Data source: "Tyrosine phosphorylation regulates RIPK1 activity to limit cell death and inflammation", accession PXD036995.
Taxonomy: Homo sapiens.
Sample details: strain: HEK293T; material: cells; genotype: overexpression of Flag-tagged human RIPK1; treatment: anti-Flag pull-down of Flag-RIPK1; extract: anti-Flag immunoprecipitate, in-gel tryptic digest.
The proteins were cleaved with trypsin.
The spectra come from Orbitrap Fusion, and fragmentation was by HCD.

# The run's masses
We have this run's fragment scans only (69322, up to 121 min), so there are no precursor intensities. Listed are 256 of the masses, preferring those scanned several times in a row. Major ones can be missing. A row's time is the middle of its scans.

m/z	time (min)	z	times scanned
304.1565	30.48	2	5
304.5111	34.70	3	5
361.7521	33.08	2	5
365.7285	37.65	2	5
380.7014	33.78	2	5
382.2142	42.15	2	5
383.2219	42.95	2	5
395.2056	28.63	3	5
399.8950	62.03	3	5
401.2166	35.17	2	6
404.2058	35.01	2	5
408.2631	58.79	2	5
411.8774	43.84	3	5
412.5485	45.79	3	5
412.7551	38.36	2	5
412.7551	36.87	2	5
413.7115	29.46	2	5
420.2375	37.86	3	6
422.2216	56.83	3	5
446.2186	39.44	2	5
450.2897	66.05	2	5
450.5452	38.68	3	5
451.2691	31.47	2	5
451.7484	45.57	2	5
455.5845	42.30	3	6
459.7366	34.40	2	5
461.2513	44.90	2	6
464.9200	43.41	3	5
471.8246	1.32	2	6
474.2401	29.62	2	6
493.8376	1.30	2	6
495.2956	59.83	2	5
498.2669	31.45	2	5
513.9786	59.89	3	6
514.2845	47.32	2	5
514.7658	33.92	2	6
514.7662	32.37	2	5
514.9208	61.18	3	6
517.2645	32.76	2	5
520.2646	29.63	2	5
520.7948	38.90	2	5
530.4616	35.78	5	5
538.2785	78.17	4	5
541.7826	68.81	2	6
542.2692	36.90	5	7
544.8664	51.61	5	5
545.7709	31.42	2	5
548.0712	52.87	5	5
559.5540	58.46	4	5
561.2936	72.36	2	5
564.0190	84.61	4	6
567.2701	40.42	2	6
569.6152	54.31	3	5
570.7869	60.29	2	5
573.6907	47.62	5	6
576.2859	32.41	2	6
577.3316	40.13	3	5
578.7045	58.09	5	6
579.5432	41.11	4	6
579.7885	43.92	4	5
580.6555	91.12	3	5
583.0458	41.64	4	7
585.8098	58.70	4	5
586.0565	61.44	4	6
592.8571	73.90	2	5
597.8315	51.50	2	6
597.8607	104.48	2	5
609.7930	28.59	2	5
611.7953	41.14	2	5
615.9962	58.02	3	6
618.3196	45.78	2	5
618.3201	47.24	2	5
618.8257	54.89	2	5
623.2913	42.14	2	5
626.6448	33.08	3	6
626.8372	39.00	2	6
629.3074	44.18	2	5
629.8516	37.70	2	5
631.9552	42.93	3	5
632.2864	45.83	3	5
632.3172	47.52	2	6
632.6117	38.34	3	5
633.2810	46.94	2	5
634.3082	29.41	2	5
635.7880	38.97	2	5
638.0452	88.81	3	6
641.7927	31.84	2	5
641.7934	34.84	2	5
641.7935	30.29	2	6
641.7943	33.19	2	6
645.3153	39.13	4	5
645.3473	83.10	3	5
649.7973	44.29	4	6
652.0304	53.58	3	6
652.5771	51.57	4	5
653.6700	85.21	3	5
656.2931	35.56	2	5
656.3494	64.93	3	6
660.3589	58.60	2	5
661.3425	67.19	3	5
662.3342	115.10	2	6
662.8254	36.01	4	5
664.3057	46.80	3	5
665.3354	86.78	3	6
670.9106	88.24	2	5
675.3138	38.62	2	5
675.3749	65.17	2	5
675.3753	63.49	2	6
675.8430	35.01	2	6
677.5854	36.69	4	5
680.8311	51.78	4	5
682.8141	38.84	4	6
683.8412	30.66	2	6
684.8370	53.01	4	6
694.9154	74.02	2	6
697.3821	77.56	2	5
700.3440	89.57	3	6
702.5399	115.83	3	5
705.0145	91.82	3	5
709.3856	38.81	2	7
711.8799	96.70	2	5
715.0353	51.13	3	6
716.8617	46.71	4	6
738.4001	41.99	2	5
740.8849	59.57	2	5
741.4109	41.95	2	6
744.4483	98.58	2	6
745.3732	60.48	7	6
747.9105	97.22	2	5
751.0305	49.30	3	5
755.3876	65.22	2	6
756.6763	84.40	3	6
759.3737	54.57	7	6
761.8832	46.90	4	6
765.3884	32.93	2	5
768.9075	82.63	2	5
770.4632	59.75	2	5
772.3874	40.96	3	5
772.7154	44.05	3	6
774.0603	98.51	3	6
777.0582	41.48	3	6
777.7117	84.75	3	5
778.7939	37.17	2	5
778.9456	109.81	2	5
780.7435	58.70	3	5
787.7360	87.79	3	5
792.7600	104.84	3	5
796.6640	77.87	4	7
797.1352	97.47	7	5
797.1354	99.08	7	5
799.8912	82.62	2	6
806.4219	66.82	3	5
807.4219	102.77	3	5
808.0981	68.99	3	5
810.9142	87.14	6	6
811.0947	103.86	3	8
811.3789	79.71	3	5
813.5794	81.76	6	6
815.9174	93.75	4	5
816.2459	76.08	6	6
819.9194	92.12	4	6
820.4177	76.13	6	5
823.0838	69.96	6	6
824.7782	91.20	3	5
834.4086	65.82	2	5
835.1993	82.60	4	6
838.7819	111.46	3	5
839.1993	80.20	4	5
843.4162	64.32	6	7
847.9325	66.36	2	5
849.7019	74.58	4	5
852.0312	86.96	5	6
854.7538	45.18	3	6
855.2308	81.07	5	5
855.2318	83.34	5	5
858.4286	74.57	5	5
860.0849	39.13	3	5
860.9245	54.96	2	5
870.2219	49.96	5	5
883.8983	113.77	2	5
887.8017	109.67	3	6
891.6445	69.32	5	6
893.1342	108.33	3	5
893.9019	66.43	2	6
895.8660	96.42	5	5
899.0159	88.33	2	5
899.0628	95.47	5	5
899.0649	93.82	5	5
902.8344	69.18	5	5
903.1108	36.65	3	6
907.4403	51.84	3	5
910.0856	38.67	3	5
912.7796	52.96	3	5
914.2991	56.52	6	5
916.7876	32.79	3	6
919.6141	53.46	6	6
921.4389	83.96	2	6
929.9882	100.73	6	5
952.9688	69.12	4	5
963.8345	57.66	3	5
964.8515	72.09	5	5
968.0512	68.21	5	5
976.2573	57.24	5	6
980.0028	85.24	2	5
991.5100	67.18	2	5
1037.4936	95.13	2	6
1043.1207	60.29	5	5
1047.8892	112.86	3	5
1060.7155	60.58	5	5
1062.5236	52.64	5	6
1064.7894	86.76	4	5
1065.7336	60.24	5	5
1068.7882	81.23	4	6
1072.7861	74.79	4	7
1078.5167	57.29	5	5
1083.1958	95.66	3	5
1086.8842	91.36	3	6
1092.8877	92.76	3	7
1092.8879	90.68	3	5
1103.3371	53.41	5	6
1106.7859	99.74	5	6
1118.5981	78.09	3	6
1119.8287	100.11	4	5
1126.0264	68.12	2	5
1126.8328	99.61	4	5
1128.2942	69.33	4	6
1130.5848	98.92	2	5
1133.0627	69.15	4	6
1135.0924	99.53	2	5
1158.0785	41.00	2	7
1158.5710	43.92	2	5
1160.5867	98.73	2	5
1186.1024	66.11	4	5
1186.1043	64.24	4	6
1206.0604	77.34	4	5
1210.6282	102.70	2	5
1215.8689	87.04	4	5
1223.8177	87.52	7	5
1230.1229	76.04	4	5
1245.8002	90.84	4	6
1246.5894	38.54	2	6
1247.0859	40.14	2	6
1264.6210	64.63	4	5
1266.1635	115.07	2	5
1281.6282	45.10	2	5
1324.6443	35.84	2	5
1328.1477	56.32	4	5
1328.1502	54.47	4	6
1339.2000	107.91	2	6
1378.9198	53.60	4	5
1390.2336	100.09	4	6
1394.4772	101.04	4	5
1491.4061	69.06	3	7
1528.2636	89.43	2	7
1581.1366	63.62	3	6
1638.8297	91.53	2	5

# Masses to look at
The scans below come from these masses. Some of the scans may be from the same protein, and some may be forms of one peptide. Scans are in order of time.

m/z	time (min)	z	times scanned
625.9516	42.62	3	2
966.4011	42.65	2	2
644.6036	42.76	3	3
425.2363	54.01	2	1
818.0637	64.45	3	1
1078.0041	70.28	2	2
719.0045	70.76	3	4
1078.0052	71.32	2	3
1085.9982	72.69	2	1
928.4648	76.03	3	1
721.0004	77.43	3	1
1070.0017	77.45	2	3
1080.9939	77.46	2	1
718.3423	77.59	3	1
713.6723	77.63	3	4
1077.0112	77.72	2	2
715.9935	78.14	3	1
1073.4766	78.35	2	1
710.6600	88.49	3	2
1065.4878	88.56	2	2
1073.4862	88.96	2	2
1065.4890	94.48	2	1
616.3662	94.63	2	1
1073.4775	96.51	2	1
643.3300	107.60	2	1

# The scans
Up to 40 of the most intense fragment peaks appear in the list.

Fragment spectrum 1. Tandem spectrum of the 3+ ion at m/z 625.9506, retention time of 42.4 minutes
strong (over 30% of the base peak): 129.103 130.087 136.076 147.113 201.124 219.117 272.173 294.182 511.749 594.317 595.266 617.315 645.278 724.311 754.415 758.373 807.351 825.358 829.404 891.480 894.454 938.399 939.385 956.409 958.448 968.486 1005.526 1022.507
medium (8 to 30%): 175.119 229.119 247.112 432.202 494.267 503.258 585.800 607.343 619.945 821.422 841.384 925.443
Plausible peptides:
* SGNRPDVDD[Dehydrated]ITEYC[Carbamidomethyl]PR 65%
* SGNRPDVDDIT[Dehydrated]EYC[Carbamidomethyl]PR 15%
* something else 20%
Protein: Receptor-interacting serine/threonine-protein kinase 1 (RIPK1, Q13546), if the peptide is right
Assigned peaks (best match):
825.358,y6
595.266,y4
724.311,y5
938.399,b9
272.173,y2
136.076,immonium Y
807.351,y6-18
841.384,b8
175.119,y1
432.202,y3
619.945,p-18^3+

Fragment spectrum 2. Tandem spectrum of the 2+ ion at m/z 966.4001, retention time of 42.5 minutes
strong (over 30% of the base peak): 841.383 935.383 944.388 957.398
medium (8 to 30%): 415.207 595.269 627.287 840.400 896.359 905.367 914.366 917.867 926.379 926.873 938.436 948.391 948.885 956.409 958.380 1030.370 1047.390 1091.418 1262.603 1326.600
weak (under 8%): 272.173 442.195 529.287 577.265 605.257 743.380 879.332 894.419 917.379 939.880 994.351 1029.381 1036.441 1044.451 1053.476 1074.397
Plausible peptides:
* SGNRPDVDDITEYC[Carbamidomethyl]PR with a calcium ion in place of two protons (+37.947 Da) (unlocalised) 40%
* something else 60%
Protein: Receptor-interacting serine/threonine-protein kinase 1 (RIPK1, Q13546), if the peptide is right
Assigned peaks:
957.398,p-18^2+
841.383,b8
627.287,b6
1091.418,y8
914.366,y15-17^2+
595.269,y4
938.436,y7
415.207,b4
272.173,y2
994.351,b9
1074.397,y8-17

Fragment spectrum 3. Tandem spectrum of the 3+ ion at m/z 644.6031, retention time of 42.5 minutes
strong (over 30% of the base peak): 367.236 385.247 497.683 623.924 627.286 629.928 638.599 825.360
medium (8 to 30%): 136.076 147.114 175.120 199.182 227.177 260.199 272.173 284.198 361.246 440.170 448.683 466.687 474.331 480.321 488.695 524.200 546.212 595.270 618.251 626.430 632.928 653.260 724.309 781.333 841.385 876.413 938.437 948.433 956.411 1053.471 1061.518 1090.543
Plausible peptides:
* SGNRPDVDDITEYC[Carbamidomethyl]PR plus a calcium ion in place of two protons (+37.947 Da), site not determined 90%
Protein: Receptor-interacting serine/threonine-protein kinase 1 (RIPK1, Q13546)
Assigned peaks:
638.599,p-18^3+
497.683,b9^2+
627.286,b6
825.360,y6
841.385,b8
595.270,y4
938.437,y7
546.212,y8^2+
724.309,y5
653.260,y10^2+
175.120,y1
136.076,immonium Y
272.173,y2

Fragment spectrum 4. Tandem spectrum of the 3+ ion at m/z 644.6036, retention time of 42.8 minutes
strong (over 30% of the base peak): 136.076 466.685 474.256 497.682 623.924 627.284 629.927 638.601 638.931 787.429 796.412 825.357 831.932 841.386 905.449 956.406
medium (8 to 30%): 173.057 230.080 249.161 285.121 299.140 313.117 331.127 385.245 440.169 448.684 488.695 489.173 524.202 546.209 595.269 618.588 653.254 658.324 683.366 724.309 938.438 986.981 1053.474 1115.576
Plausible peptides:
* SGNRPDVDDITEYC[Carbamidomethyl]PR with a calcium ion in place of two protons (+37.947 Da); the site is not settled 40%
* something else 60%
Protein: Receptor-interacting serine/threonine-protein kinase 1 (RIPK1, Q13546), if the peptide is right
Assigned peaks:
638.931,p-17^3+
497.682,b9^2+
136.076,immonium Y
627.284,b6
638.601,p-18^3+
825.357,y6
440.169,b8^2+
595.269,y4
938.438,y7
489.173,b9-17^2+
653.254,y10^2+
724.309,y5
1053.474,y8

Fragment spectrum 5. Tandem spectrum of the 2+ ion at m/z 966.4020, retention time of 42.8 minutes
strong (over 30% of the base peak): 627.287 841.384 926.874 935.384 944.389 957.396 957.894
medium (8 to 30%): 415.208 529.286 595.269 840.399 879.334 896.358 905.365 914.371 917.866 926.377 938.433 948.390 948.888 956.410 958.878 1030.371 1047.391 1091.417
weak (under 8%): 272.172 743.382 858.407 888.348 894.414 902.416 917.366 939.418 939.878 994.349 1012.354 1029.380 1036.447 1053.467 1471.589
Plausible peptides:
* SGNRPDVDDITEYC[Carbamidomethyl]PR plus a calcium ion in place of two protons (+37.947 Da), site not determined 40%
* something else 60%
Protein: Receptor-interacting serine/threonine-protein kinase 1 (RIPK1, Q13546), if the peptide is right
Assigned peaks:
957.894,p-17^2+
957.396,p-18^2+
841.384,b8
627.287,b6
914.371,y15-17^2+
1091.417,y8
595.269,y4
415.208,b4
879.334,b15^2+
938.433,y7
994.349,b9
272.172,y2

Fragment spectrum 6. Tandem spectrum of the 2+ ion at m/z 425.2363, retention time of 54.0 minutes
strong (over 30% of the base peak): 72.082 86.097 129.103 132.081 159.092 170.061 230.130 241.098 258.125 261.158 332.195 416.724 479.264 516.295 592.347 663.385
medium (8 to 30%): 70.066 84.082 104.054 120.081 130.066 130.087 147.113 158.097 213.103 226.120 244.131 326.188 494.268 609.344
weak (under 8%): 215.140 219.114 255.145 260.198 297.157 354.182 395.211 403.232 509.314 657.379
Plausible peptides:
* WAIFANK 99%
Protein: Receptor-interacting serine/threonine-protein kinase 1 (RIPK1, Q13546)
Assigned peaks:
159.092,immonium W
86.097,immonium L/I
663.385,y6
592.347,y5
479.264,y4
261.158,y2
332.195,y3
129.103,y1-18
416.724,p-17^2+
258.125,b2
230.130,a2
120.081,immonium F
147.113,y1
84.082,immonium K-17
244.131,y2-17
130.087,y1-17
219.114,FA internal

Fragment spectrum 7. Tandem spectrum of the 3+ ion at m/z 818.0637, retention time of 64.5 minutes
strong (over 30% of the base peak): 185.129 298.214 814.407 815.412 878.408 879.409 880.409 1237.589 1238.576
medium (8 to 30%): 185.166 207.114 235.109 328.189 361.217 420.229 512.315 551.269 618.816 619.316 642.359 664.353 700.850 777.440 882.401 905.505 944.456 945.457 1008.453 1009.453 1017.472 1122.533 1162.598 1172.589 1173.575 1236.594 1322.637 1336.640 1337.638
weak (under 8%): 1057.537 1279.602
Plausible peptides:
* ANKEPYENAIC[Carbamidomethyl]EQQLIMC[Carbamidomethyl]IK 90%
Protein: Receptor-interacting serine/threonine-protein kinase 1 (RIPK1, Q13546)
Assigned peaks:
551.269,y4
1322.637,y10
1008.453,b17-17^2+
777.440,y6
1017.472,b9
664.353,y5
420.229,y3
1162.598,y9
905.505,y7

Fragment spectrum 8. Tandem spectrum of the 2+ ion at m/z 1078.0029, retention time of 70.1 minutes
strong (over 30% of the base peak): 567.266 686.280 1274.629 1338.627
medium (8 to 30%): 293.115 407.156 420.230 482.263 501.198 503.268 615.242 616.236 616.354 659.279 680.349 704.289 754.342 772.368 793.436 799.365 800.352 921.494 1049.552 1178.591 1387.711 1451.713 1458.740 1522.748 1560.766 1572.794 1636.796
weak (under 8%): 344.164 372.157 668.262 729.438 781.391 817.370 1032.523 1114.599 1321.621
Plausible peptides:
* EPYENAIC[Carbamidomethyl]EQQLIM[Oxidation]C[Carbamidomethyl]IK 99%
Protein: Receptor-interacting serine/threonine-protein kinase 1 (RIPK1, Q13546)
Assigned peaks:
686.280,b6-18
1338.627,y10
567.266,y4
1274.629,y10-64
1451.713,y11
615.242,b5-18
680.349,y5
1178.591,y9
1387.711,y11-64
793.436,y6
293.115,YE internal
1522.748,y12
420.230,y3
1049.552,y8
503.268,y4-64
921.494,y7
407.156,YEN internal
1636.796,y13
704.289,b6
799.365,b7-18
1572.794,y13-64
800.352,b7-17
501.198,b4-18
616.354,y5-64
1114.599,y9-64
817.370,b7
729.438,y6-64
372.157,b3-18
1032.523,y8-17

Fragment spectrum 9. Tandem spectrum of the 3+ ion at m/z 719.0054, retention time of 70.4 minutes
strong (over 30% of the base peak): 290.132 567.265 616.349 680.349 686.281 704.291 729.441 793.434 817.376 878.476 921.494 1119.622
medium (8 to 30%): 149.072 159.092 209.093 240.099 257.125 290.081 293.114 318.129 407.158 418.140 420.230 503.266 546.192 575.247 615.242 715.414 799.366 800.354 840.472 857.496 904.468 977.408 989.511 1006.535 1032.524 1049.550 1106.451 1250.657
Same neutral mass as scan 8, at another charge and at about the same time. Shared peaks include scan 8's b6, b7, y3, y4, y5, y6, y7 and y8.
Plausible peptides:
* EPYENAIC[Carbamidomethyl]EQQLIM[Oxidation]C[Carbamidomethyl]IK 99%
Protein: Receptor-interacting serine/threonine-protein kinase 1 (RIPK1, Q13546)
Assigned peaks:
686.281,b6-18
680.349,y5
793.434,y6
567.265,y4
704.291,b6
817.376,b7
616.349,y5-64
921.494,y7
729.441,y6-64
420.230,y3
290.081,C[Carbamidomethyl]E internal
418.140,C[Carbamidomethyl]EQ internal
904.468,y7-17
503.266,y4-64
800.354,b7-17
615.242,b5-18
799.366,b7-18
977.408,b8
857.496,y7-64
293.114,YE internal
1032.524,y8-17
1106.451,b9
209.093,b2-18
1049.550,y8
575.247,PYENA internal
407.158,YEN internal
257.125,QQ internal
Likely co-fragmented peptide: WMIQYNNLNLK, 2+, precursor 718.88. Ions: b2 318.129, y6 715.414, y7 878.476, y8 1006.535, y9 1119.622, y10 1250.657

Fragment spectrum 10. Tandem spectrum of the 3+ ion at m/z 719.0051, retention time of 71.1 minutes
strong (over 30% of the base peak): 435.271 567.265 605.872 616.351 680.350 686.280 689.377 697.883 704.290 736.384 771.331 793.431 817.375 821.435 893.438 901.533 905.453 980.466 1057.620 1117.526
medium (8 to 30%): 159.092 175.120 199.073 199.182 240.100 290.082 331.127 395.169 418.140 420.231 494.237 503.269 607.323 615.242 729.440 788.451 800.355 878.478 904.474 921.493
Same precursor as scan 9. Recurring here: that scan's b6, b7, y3, y4, y5, y6 and y7.
Plausible peptides:
* EPYENAIC[Carbamidomethyl]EQQLIM[Oxidation]C[Carbamidomethyl]IK 90%
Protein: Receptor-interacting serine/threonine-protein kinase 1 (RIPK1, Q13546)
Assigned peaks:
686.280,b6-18
680.350,y5
793.431,y6
567.265,y4
704.290,b6
817.375,b7
616.351,y5-64
420.231,y3
921.493,y7
729.440,y6-64
503.269,y4-64
904.474,y7-17
418.140,C[Carbamidomethyl]EQ internal
800.355,b7-17
615.242,b5-18

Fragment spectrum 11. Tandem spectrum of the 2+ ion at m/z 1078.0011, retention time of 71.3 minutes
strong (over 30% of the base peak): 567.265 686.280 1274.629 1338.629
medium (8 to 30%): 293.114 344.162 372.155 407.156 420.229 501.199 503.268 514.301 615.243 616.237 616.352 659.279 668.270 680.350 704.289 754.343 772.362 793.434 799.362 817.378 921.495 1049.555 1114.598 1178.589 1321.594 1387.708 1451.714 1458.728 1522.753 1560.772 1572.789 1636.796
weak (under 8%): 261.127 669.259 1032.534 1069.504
The same precursor as scan 8. Shared peaks include that scan's y6, y7, y8, y9, y10, y11, y12 and y13.
Plausible peptides:
* EPYENAIC[Carbamidomethyl]EQQLIM[Oxidation]C[Carbamidomethyl]IK 99%
Protein: Receptor-interacting serine/threonine-protein kinase 1 (RIPK1, Q13546)
Assigned peaks:
686.280,b6-18
1338.629,y10
1274.629,y10-64
567.265,y4
1451.714,y11
615.243,b5-18
680.350,y5
293.114,YE internal
1178.589,y9
1387.708,y11-64
793.434,y6
420.229,y3
1522.753,y12
503.268,y4-64
407.156,YEN internal
1049.555,y8
1636.796,y13
799.362,b7-18
921.495,y7
704.289,b6
817.378,b7
616.352,y5-64
1114.598,y9-64
1572.789,y13-64
501.199,b4-18
372.155,b3-18
1321.594,y10-17
261.127,PY internal
1032.534,y8-17

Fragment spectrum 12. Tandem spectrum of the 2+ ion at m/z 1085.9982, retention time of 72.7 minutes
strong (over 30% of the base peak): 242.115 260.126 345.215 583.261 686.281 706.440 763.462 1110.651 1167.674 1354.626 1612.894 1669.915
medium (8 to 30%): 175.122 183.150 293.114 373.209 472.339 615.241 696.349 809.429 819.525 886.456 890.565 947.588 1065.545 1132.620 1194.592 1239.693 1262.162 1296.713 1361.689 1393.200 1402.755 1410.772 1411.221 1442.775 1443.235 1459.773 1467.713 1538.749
Against scan 9, this peptide measures about 15.99 Da heavier. Shifted by that mass: scan 9's y4 to 583.261, y5 to 696.349, y6 to 809.429, y8 to 1065.545.
Plausible peptides:
* EPYENAIC[Carbamidomethyl]EQQLIM[Dioxidation]C[Carbamidomethyl]IK 90%
Protein: Receptor-interacting serine/threonine-protein kinase 1 (RIPK1, Q13546)
Assigned peaks:
1354.626,y10
686.281,b6-18
583.261,y4
1467.713,y11
696.349,y5
1538.749,y12
1194.592,y9
1065.545,y8
615.241,b5-18
809.429,y6

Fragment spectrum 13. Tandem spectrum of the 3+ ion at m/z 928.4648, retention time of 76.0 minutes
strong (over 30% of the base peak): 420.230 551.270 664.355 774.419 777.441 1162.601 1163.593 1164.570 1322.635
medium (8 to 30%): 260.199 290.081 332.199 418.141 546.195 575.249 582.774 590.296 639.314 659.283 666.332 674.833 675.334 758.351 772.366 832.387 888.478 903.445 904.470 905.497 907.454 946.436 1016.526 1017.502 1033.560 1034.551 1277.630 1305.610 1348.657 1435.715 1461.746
Relative to scan 7, the neutral mass is about 331.20 Da heavier. Shared peaks include that scan's y3, y4, y5, y6, y7, y9 and y10. Moved by the same mass: scan 7's b9 to 1348.657 (b12 here).
Plausible peptides:
* AIFANKEPYENAIC[Carbamidomethyl]EQQLIMC[Carbamidomethyl]IK 99%
Protein: Receptor-interacting serine/threonine-protein kinase 1 (RIPK1, Q13546)
Assigned peaks:
1322.635,y10
551.270,y4
664.355,y5
774.419,b7
420.230,y3
777.441,y6
1162.601,y9
675.334,b12^2+ 13C
674.833,b12^2+
905.497,y7
1348.657,b12
1033.560,y8
1435.715,y11
1461.746,b13
332.199,b3
1017.502,b9-17
1016.526,b9-18
418.141,C[Carbamidomethyl]EQ internal
639.314,b11^2+
260.199,y2
888.478,y7-17
1277.630,b11
575.249,PYENA internal
1305.610,y10-17
290.081,C[Carbamidomethyl]E internal

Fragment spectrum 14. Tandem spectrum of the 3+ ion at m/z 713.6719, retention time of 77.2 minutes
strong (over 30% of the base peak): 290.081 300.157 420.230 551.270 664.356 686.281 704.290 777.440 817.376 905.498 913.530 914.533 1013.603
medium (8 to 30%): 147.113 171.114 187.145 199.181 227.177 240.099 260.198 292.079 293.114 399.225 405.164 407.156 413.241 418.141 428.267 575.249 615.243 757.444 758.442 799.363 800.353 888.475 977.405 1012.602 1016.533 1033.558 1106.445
Against scan 11, the neutral mass is about 15.99 Da lighter. Shared peaks include that scan's b6, b7 and y3. Moved by the same mass: scan 11's y4 to 551.270, y5 to 664.356, y6 to 777.440, y7 to 905.498, y8 to 1033.558.
Plausible peptides:
* EPYENAIC[Carbamidomethyl]EQQLIMC[Carbamidomethyl]IK 99%
Protein: Receptor-interacting serine/threonine-protein kinase 1 (RIPK1, Q13546)
Assigned peaks:
686.281,b6-18
664.356,y5
551.270,y4
777.440,y6
704.290,b6
817.376,b7
420.230,y3
905.498,y7
290.081,C[Carbamidomethyl]E internal
888.475,y7-17
800.353,b7-17
418.141,C[Carbamidomethyl]EQ internal
615.243,b5-18
405.164,IMC[Carbamidomethyl] internal
147.113,y1
1016.533,y8-17
799.363,b7-18
199.181,LI-28 internal
977.405,b8
260.198,y2
227.177,LI internal
1033.558,y8
292.079,MC[Carbamidomethyl] internal
293.114,YE internal
407.156,YEN internal
575.249,PYENA internal
1106.445,b9
Likely co-fragmented peptide: IGELVGVLVNHFK, 2+, precursor 712.92. Ions: b2 171.114, b3 300.157, b4 413.241, y6 757.444, y8 913.530, y9 1012.602

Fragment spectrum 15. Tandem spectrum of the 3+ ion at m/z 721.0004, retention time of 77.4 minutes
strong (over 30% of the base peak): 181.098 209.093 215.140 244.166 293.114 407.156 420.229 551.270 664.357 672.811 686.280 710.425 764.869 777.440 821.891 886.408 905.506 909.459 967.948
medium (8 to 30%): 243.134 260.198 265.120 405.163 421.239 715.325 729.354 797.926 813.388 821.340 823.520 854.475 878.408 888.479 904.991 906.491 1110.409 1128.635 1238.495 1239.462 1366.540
Compared with scan 14, this peptide measures about 21.99 Da heavier. Shared peaks include that scan's y2, y3, y4, y5, y6 and y7.
Plausible peptides:
* EPYENAIC[Carbamidomethyl]EQQLIMC[Carbamidomethyl]IK plus a sodium ion in place of a proton (+21.982 Da), site not determined 90%
Protein: Receptor-interacting serine/threonine-protein kinase 1 (RIPK1, Q13546)
Assigned peaks:
551.270,y4
664.357,y5
777.440,y6
686.280,b6-18
821.891,y13^2+
209.093,b2-18
420.229,y3
967.948,y15^2+
886.408,y14^2+
293.114,YE internal
764.869,y12^2+
905.506,y7
407.156,YEN internal
672.811,y10^2+
813.388,y13-17^2+
729.354,y11^2+
888.479,y7-17
260.198,y2
715.325,p-17^3+
265.120,YE-28 internal
405.163,IMC[Carbamidomethyl] internal
1366.540,b11-18
1239.462,b10-17

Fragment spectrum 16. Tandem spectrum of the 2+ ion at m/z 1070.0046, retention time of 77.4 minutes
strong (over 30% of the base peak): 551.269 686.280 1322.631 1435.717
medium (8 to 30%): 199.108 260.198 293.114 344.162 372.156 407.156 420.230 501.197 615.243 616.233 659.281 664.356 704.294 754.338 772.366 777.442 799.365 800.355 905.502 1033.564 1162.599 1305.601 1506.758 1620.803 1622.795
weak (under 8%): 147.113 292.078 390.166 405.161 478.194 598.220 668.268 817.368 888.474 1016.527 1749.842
The same neutral mass as scan 14, at another charge and at about the same time. The peaks in common include scan 14's y1, y2, y3, y4, y5, y6, y7 and y8.
Plausible peptides:
* EPYENAIC[Carbamidomethyl]EQQLIMC[Carbamidomethyl]IK 99%
Protein: Receptor-interacting serine/threonine-protein kinase 1 (RIPK1, Q13546)
Assigned peaks:
686.280,b6-18
1322.631,y10
551.269,y4
1435.717,y11
420.230,y3
664.356,y5
615.243,b5-18
293.114,YE internal
1506.758,y12
1162.599,y9
1620.803,y13
777.442,y6
407.156,YEN internal
1033.564,y8
616.233,b5-17
905.502,y7
704.294,b6
501.197,b4-18
799.365,b7-18
1305.601,y10-17
800.355,b7-17
199.108,a2
372.156,b3-18
260.198,y2
147.113,y1
817.368,b7
292.078,MC[Carbamidomethyl] internal
1749.842,y14
405.161,IMC[Carbamidomethyl] internal
1016.527,y8-17
478.194,YENA internal
888.474,y7-17
390.166,b3

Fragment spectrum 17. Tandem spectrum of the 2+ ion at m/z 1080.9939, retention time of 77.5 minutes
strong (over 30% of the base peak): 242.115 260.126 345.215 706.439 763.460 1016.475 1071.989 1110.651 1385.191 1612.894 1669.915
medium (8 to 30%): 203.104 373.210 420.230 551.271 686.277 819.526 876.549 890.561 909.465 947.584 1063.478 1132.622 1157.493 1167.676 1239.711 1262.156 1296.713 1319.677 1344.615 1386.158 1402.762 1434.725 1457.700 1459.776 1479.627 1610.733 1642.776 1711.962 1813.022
Plausible peptides:
* EPYENAIC[Carbamidomethyl]EQQLIMC[Carbamidomethyl]IK and a sodium ion in place of a proton (+21.982 Da), position not fixed by the fragments 40%
* something else 60%
Protein: Receptor-interacting serine/threonine-protein kinase 1 (RIPK1, Q13546), if the peptide is right
Assigned peaks:
1071.989,p-18^2+
1016.475,y16^2+
1344.615,y10
551.271,y4
420.230,y3
686.277,b6-18
1457.700,y11
1610.733,b13
1479.627,b12-18
1642.776,y13

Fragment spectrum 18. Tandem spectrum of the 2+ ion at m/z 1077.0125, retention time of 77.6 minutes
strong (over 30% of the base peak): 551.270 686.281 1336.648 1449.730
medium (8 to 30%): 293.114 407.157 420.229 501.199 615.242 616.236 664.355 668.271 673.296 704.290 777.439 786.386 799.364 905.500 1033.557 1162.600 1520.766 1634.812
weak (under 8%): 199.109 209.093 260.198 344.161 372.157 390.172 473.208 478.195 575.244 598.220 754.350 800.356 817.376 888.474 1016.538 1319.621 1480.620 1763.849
Compared with scan 16, this peptide measures about 14.02 Da heavier. Shared peaks include scan 16's y2, y3, y4, y5, y6, y7, y8 and y9. Shifted by that mass: that scan's y10 to 1336.648, y11 to 1449.730, y12 to 1520.766, y13 to 1634.812, y14 to 1763.849.
Plausible peptides:
* EPYENAIC[Propionamide]EQQLIMC[Carbamidomethyl]IK 90%
Protein: Receptor-interacting serine/threonine-protein kinase 1 (RIPK1, Q13546)
Assigned peaks:
686.281,b6-18
1336.648,y10
551.270,y4
1449.730,y11
664.355,y5
420.229,y3
1162.600,y9
615.242,b5-18
1520.766,y12
1634.812,y13
293.114,YE internal
777.439,y6
407.157,YEN internal
799.364,b7-18
1033.557,y8
704.290,b6
905.500,y7
501.199,b4-18
372.157,b3-18
817.376,b7
800.356,b7-17
260.198,y2
1763.849,y14
1016.538,y8-17
1319.621,y10-17
209.093,b2-18
478.195,YENA internal
199.109,a2
575.244,PYENA internal
888.474,y7-17

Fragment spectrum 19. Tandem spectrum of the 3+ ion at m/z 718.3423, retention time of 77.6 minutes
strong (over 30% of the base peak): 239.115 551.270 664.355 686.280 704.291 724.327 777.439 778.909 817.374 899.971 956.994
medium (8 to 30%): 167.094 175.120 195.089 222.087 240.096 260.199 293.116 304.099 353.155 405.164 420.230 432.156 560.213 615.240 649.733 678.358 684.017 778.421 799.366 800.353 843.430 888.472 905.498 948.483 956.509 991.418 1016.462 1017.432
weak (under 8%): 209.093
Same neutral mass as scan 18, in a different charge state and at about the same time. Recurring here: that scan's b6, b7, y2, y3, y4, y5, y6 and y7.
Plausible peptides:
* EPYENAIC[Propionamide]EQQLIMC[Carbamidomethyl]IK 85%
* something else 15%
Protein: Receptor-interacting serine/threonine-protein kinase 1 (RIPK1, Q13546)
Assigned peaks:
686.280,b6-18
664.355,y5
551.270,y4
777.439,y6
817.374,b7
704.291,b6
420.230,y3
905.498,y7
888.472,y7-17
432.156,C[Propionamide]EQ internal
615.240,b5-18
304.099,C[Propionamide]E internal
800.353,b7-17
405.164,IMC[Carbamidomethyl] internal
260.199,y2
799.366,b7-18
991.418,b8
560.213,C[Propionamide]EQQ internal
293.116,YE internal
209.093,b2-18

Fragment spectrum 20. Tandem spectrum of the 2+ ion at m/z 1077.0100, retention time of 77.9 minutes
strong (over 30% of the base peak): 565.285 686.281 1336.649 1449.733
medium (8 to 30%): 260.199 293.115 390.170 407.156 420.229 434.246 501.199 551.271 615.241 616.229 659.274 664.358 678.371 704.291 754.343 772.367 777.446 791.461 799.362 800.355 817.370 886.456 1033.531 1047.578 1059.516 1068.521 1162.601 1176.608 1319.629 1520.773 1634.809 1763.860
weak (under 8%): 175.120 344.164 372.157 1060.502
The same neutral mass as scan 19, in a different charge state and at about the same time. A modification may sit on another residue here, which would move the fragments between the two sites. Shared peaks include that scan's b6, b7 and y2.
Plausible peptides:
* EPYENAIC[Carbamidomethyl]EQQLIMC[Propionamide]IK 90%
Protein: Receptor-interacting serine/threonine-protein kinase 1 (RIPK1, Q13546)
Assigned peaks:
686.281,b6-18
1336.649,y10
1449.733,y11
565.285,y4
615.241,b5-18
1520.773,y12
293.115,YE internal
1634.809,y13
434.246,y3
407.156,YEN internal
678.371,y5
799.362,b7-18
704.291,b6
501.199,b4-18
260.199,y2
817.370,b7
800.355,b7-17
616.229,b5-17
1176.608,y9
791.461,y6
1319.629,y10-17
390.170,b3
1763.860,y14
1047.578,y8
372.157,b3-18

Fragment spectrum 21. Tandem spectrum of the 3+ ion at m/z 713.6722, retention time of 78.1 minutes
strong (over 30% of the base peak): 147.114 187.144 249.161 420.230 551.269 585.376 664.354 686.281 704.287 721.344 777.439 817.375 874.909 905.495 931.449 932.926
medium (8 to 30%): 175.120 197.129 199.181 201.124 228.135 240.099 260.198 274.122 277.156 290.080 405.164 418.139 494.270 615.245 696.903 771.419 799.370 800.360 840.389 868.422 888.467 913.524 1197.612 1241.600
Same neutral mass as scan 16, at another charge. Recurring here: that scan's b7, y1, y2, y3, y4, y5, y6 and y7.
Plausible peptides:
* EPYENAIC[Carbamidomethyl]EQQLIMC[Carbamidomethyl]IK 99%
Protein: Receptor-interacting serine/threonine-protein kinase 1 (RIPK1, Q13546)
Assigned peaks:
664.354,y5
686.281,b6-18
551.269,y4
777.439,y6
704.287,b6
817.375,b7
905.495,y7
420.230,y3
147.114,y1
888.467,y7-17
274.122,IC[Carbamidomethyl] internal
290.080,C[Carbamidomethyl]E internal
615.245,b5-18
405.164,IMC[Carbamidomethyl] internal
418.139,C[Carbamidomethyl]EQ internal
799.370,b7-18
260.198,y2

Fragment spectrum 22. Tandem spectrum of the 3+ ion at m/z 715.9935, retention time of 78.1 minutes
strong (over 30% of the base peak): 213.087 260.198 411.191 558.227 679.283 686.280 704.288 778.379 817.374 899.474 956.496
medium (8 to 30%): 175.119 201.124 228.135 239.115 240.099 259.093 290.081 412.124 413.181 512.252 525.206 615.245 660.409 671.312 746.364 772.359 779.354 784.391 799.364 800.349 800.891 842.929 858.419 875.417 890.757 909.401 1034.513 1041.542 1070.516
Plausible peptides: unassigned

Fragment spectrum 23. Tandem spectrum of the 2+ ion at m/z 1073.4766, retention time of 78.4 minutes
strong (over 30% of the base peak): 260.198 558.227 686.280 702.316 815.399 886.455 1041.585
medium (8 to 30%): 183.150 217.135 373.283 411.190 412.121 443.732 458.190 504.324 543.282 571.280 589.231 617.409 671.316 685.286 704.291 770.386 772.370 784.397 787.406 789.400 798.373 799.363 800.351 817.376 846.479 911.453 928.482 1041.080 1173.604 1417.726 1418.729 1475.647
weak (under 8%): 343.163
Plausible peptides: no confident match

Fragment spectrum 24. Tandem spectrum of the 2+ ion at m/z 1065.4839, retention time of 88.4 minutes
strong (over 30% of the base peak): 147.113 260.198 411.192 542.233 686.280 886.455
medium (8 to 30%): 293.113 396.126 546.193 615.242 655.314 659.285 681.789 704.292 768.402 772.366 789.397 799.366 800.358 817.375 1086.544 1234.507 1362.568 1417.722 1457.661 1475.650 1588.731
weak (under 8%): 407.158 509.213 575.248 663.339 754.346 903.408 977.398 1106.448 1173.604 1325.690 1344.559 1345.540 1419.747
Plausible peptides:
* EPYENAIC[Carbamidomethyl]EQQLIMC[Trioxidation]IK 35%
* something else 65%
Protein: Receptor-interacting serine/threonine-protein kinase 1 (RIPK1, Q13546), if the peptide is right
Assigned peaks:
147.113,y1
260.198,y2
686.280,b6-18
411.192,y3
542.233,y4
799.366,b7-18
817.375,b7
655.314,y5
615.242,b5-18
704.292,b6
1362.568,b11
1475.650,b12
293.113,YE internal
396.126,IMC[Trioxidation] internal
768.402,y6
1234.507,b10
1588.731,b13
977.398,b8
1106.448,b9
509.213,LIMC[Trioxidation] internal
407.158,YEN internal
1345.540,b11-17
575.248,PYENA internal
1344.559,b11-18

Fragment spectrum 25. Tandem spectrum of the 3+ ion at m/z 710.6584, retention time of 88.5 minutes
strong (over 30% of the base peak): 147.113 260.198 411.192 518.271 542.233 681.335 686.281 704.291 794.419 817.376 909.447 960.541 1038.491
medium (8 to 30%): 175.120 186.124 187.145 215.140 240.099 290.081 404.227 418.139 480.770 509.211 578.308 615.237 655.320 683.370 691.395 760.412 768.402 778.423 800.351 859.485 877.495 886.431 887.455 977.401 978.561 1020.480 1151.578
Against scan 14, the neutral mass is about 9.04 Da lighter. The peaks in common include scan 14's b6, b7, b8, y1 and y2. Shifted by that mass: that scan's y3 to 411.192, y4 to 542.233, y5 to 655.320, y6 to 768.402.
Plausible peptides:
* EPYENAIC[Carbamidomethyl]EQQLIMC[Trioxidation]IK 85%
* something else 15%
Protein: Receptor-interacting serine/threonine-protein kinase 1 (RIPK1, Q13546)
Assigned peaks:
147.113,y1
686.281,b6-18
260.198,y2
704.291,b6
411.192,y3
542.233,y4
817.376,b7
655.320,y5
290.081,C[Carbamidomethyl]E internal
615.237,b5-18
800.351,b7-17
977.401,b8
418.139,C[Carbamidomethyl]EQ internal
509.211,LIMC[Trioxidation] internal
768.402,y6

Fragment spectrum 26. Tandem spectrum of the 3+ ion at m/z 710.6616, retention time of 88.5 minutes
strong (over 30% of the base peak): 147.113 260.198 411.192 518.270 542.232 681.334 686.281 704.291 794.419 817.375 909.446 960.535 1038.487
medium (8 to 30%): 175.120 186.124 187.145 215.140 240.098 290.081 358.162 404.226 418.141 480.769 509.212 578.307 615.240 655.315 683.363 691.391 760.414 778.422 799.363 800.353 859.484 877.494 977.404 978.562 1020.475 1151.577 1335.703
Same precursor as scan 25 and at about the same time. Recurring here: scan 25's b6, b7, b8, y1, y2, y3, y4 and y5.
Plausible peptides:
* EPYENAIC[Carbamidomethyl]EQQLIMC[Trioxidation]IK 85%
* something else 15%
Protein: Receptor-interacting serine/threonine-protein kinase 1 (RIPK1, Q13546)
Assigned peaks:
147.113,y1
686.281,b6-18
260.198,y2
411.192,y3
704.291,b6
817.375,b7
542.232,y4
418.141,C[Carbamidomethyl]EQ internal
615.240,b5-18
655.315,y5
800.353,b7-17
977.404,b8
799.363,b7-18
509.212,LIMC[Trioxidation] internal

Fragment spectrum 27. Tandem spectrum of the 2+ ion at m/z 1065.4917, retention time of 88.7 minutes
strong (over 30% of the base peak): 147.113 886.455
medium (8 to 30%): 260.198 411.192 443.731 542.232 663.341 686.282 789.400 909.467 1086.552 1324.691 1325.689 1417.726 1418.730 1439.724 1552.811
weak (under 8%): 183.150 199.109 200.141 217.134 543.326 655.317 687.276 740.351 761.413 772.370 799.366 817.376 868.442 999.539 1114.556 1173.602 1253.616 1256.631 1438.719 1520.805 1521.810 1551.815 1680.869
Plausible peptides:
* EPYENAIC[Carbamidomethyl]EQQLIMC[Trioxidation]IK 40%
* something else 60%
Protein: Receptor-interacting serine/threonine-protein kinase 1 (RIPK1, Q13546), if the peptide is right
Assigned peaks:
147.113,y1
260.198,y2
411.192,y3
686.282,b6-18
542.232,y4
655.317,y5
799.366,b7-18
740.351,y12-18^2+
817.376,b7
199.109,a2

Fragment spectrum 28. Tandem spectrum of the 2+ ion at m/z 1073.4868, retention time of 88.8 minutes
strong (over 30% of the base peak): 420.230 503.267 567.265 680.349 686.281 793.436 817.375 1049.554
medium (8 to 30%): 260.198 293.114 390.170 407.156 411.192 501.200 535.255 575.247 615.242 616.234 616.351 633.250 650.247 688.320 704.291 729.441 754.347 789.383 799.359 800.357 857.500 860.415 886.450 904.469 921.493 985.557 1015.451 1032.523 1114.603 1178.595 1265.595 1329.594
Relative to scan 11, this peptide measures about 9.03 Da lighter. Shared peaks include that scan's b7, y3, y4, y5, y6, y7, y8 and y9. Moved by the same mass: that scan's y10 to 1329.594.
Plausible peptides:
* EPYENAIC[Trioxidation]EQQLIM[Oxidation]C[Carbamidomethyl]IK 90%
Protein: Receptor-interacting serine/threonine-protein kinase 1 (RIPK1, Q13546)
Assigned peaks:
567.265,y4
686.281,b6-18
680.349,y5
817.375,b7
793.436,y6
1049.554,y8
420.230,y3
503.267,y4-64
1178.595,y9
704.291,b6
921.493,y7
1329.594,y10
800.357,b7-17
260.198,y2
1032.523,y8-17
799.359,b7-18
615.242,b5-18
293.114,YE internal
616.351,y5-64
729.441,y6-64
985.557,y8-64
1114.603,y9-64
789.383,a7
390.170,b3
904.469,y7-17
407.156,YEN internal
857.500,y7-64
575.247,PYENA internal
633.250,b5
501.200,b4-18
1265.595,y10-64

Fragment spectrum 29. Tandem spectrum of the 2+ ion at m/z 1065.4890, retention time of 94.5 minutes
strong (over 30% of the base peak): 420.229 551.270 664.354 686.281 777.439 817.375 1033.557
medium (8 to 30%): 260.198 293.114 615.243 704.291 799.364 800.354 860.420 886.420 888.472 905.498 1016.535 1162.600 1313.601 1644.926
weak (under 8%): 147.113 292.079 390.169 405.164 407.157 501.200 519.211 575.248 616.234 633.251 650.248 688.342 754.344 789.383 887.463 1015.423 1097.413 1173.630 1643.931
The same neutral mass as scan 26, at another charge, but 6 min later. A modification may sit on another residue here, which would move the fragments between the two sites. Shared peaks include that scan's b6, b7, y1 and y2.
Plausible peptides:
* EPYENAIC[Trioxidation]EQQLIMC[Carbamidomethyl]IK 90%
Protein: Receptor-interacting serine/threonine-protein kinase 1 (RIPK1, Q13546)
Assigned peaks:
551.270,y4
686.281,b6-18
664.354,y5
420.229,y3
777.439,y6
817.375,b7
1033.557,y8
1162.600,y9
905.498,y7
704.291,b6
1313.601,y10
800.354,b7-17
1016.535,y8-17
615.243,b5-18
260.198,y2
799.364,b7-18
293.114,YE internal
888.472,y7-17
789.383,a7
390.169,b3
407.157,YEN internal
292.079,MC[Carbamidomethyl] internal
147.113,y1
405.164,IMC[Carbamidomethyl] internal
575.248,PYENA internal
633.251,b5
1097.413,b9
519.211,b4
501.200,b4-18

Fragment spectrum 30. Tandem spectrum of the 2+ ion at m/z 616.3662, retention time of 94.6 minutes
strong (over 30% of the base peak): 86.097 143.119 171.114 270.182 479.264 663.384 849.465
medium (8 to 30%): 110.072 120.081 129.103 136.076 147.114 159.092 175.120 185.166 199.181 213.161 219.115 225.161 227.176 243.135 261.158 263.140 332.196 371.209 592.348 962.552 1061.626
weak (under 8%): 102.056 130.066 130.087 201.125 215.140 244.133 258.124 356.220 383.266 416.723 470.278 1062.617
Against scan 6, the neutral mass is about 382.26 Da heavier. Shared peaks include that scan's y1, y2, y3, y4, y5 and y6.
Plausible peptides:
* AVVLWAIFANK 99%
Protein: Receptor-interacting serine/threonine-protein kinase 1 (RIPK1, Q13546)
Assigned peaks:
86.097,immonium L/I
171.114,b2
270.182,b3
849.465,y7
143.119,a2
663.384,y6
479.264,y4
962.552,y8
120.081,immonium F
332.196,y3
261.158,y2
592.348,y5
185.166,VL-28 internal
1061.626,y9
371.209,LWA internal
129.103,y1-18
159.092,immonium W
213.161,VL internal
147.114,y1
219.115,FA internal
383.266,b4
470.278,VLWA internal
130.087,y1-17
258.124,WA internal
416.723,y7-17^2+
244.133,y2-17

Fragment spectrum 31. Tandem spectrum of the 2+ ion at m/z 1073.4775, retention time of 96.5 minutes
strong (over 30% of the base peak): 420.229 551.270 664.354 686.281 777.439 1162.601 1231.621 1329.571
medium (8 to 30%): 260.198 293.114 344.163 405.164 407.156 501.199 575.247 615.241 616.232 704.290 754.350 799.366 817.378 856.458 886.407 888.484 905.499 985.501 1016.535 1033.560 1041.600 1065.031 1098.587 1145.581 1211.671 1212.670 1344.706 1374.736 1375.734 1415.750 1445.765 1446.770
Plausible peptides:
* EP[Oxidation]YENAIC[Trioxidation]EQQLIMC[Carbamidomethyl]IK 40%
* something else 60%
Protein: Receptor-interacting serine/threonine-protein kinase 1 (RIPK1, Q13546), if the peptide is right
Assigned peaks:
551.270,y4
1162.601,y9
664.354,y5
420.229,y3
777.439,y6
293.114,YE internal
1033.560,y8
905.499,y7
407.156,YEN internal
260.198,y2
1145.581,y9-17
1016.535,y8-17
405.164,IMC[Carbamidomethyl] internal

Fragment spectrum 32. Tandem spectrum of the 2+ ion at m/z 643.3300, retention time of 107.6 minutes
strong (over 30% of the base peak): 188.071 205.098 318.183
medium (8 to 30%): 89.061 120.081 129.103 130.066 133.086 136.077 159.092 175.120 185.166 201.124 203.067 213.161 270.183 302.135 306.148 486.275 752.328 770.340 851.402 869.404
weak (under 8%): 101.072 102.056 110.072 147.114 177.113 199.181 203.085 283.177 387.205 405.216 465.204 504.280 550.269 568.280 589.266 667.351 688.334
Plausible peptides:
* SDVYSFAVVLW 99%
Protein: Receptor-interacting serine/threonine-protein kinase 1 (RIPK1, Q13546)
Assigned peaks:
205.098,y1
318.183,y2
136.077,immonium Y
120.081,immonium F
770.340,b7
752.328,b7-18
159.092,immonium W
302.135,b3
869.404,b8
203.067,b2
185.166,VL-28 internal
213.161,VL internal
851.402,b8-18
270.183,AVV internal
306.148,SFA internal
405.216,SFAV internal
465.204,b4

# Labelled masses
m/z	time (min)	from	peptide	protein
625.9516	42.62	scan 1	SGNRPDVDD[Dehydrated]ITEYC[Carbamidomethyl]PR (uncertain)	RIPK1, if the peptide is right
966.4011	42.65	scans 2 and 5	SGNRPDVDDITEYC[Carbamidomethyl]PR with a calcium ion in place of two protons (+37.947 Da); the site is not settled (only a guess)	RIPK1, if the peptide is right
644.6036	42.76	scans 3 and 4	SGNRPDVDDITEYC[Carbamidomethyl]PR and a calcium ion in place of two protons (+37.947 Da), position not fixed by the fragments	RIPK1
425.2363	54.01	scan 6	WAIFANK	RIPK1
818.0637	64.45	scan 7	ANKEPYENAIC[Carbamidomethyl]EQQLIMC[Carbamidomethyl]IK	RIPK1
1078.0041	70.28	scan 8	EPYENAIC[Carbamidomethyl]EQQLIM[Oxidation]C[Carbamidomethyl]IK	RIPK1
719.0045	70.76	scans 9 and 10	EPYENAIC[Carbamidomethyl]EQQLIM[Oxidation]C[Carbamidomethyl]IK	RIPK1
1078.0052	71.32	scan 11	EPYENAIC[Carbamidomethyl]EQQLIM[Oxidation]C[Carbamidomethyl]IK	RIPK1
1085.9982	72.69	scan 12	EPYENAIC[Carbamidomethyl]EQQLIM[Dioxidation]C[Carbamidomethyl]IK	RIPK1
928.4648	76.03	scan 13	AIFANKEPYENAIC[Carbamidomethyl]EQQLIMC[Carbamidomethyl]IK	RIPK1
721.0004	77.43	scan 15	EPYENAIC[Carbamidomethyl]EQQLIMC[Carbamidomethyl]IK with a sodium ion in place of a proton (+21.982 Da) (unlocalised)	RIPK1
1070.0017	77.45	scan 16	EPYENAIC[Carbamidomethyl]EQQLIMC[Carbamidomethyl]IK	RIPK1
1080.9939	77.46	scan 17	EPYENAIC[Carbamidomethyl]EQQLIMC[Carbamidomethyl]IK plus a sodium ion in place of a proton (+21.982 Da), site not determined (only a guess)	RIPK1, if the peptide is right
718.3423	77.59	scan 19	EPYENAIC[Propionamide]EQQLIMC[Carbamidomethyl]IK	RIPK1
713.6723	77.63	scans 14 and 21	EPYENAIC[Carbamidomethyl]EQQLIMC[Carbamidomethyl]IK	RIPK1
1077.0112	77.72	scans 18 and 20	EPYENAIC[Propionamide]EQQLIMC[Carbamidomethyl]IK	RIPK1
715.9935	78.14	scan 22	unassigned	-
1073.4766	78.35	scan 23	unassigned	-
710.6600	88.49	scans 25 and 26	EPYENAIC[Carbamidomethyl]EQQLIMC[Trioxidation]IK	RIPK1
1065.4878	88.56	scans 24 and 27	EPYENAIC[Carbamidomethyl]EQQLIMC[Trioxidation]IK (only a guess)	RIPK1, if the peptide is right
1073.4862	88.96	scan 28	EPYENAIC[Trioxidation]EQQLIM[Oxidation]C[Carbamidomethyl]IK	RIPK1
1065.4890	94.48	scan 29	EPYENAIC[Trioxidation]EQQLIMC[Carbamidomethyl]IK	RIPK1
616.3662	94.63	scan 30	AVVLWAIFANK	RIPK1
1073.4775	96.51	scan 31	EP[Oxidation]YENAIC[Trioxidation]EQQLIMC[Carbamidomethyl]IK (only a guess)	RIPK1, if the peptide is right
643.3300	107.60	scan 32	SDVYSFAVVLW	RIPK1

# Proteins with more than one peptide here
- Scans 3, 6, 7, 8, 9, 10, 11, 12, 13, 14, 15, 16, 18, 19, 20, 21, 25, 26, 28, 29, 30 and 32: 7 peptides of Receptor-interacting serine/threonine-protein kinase 1 (RIPK1, Q13546). These scans cover residues 209-258 of its 671 residues. Scans 1, 2, 4, 5, 17, 24, 27 and 31 may belong here too.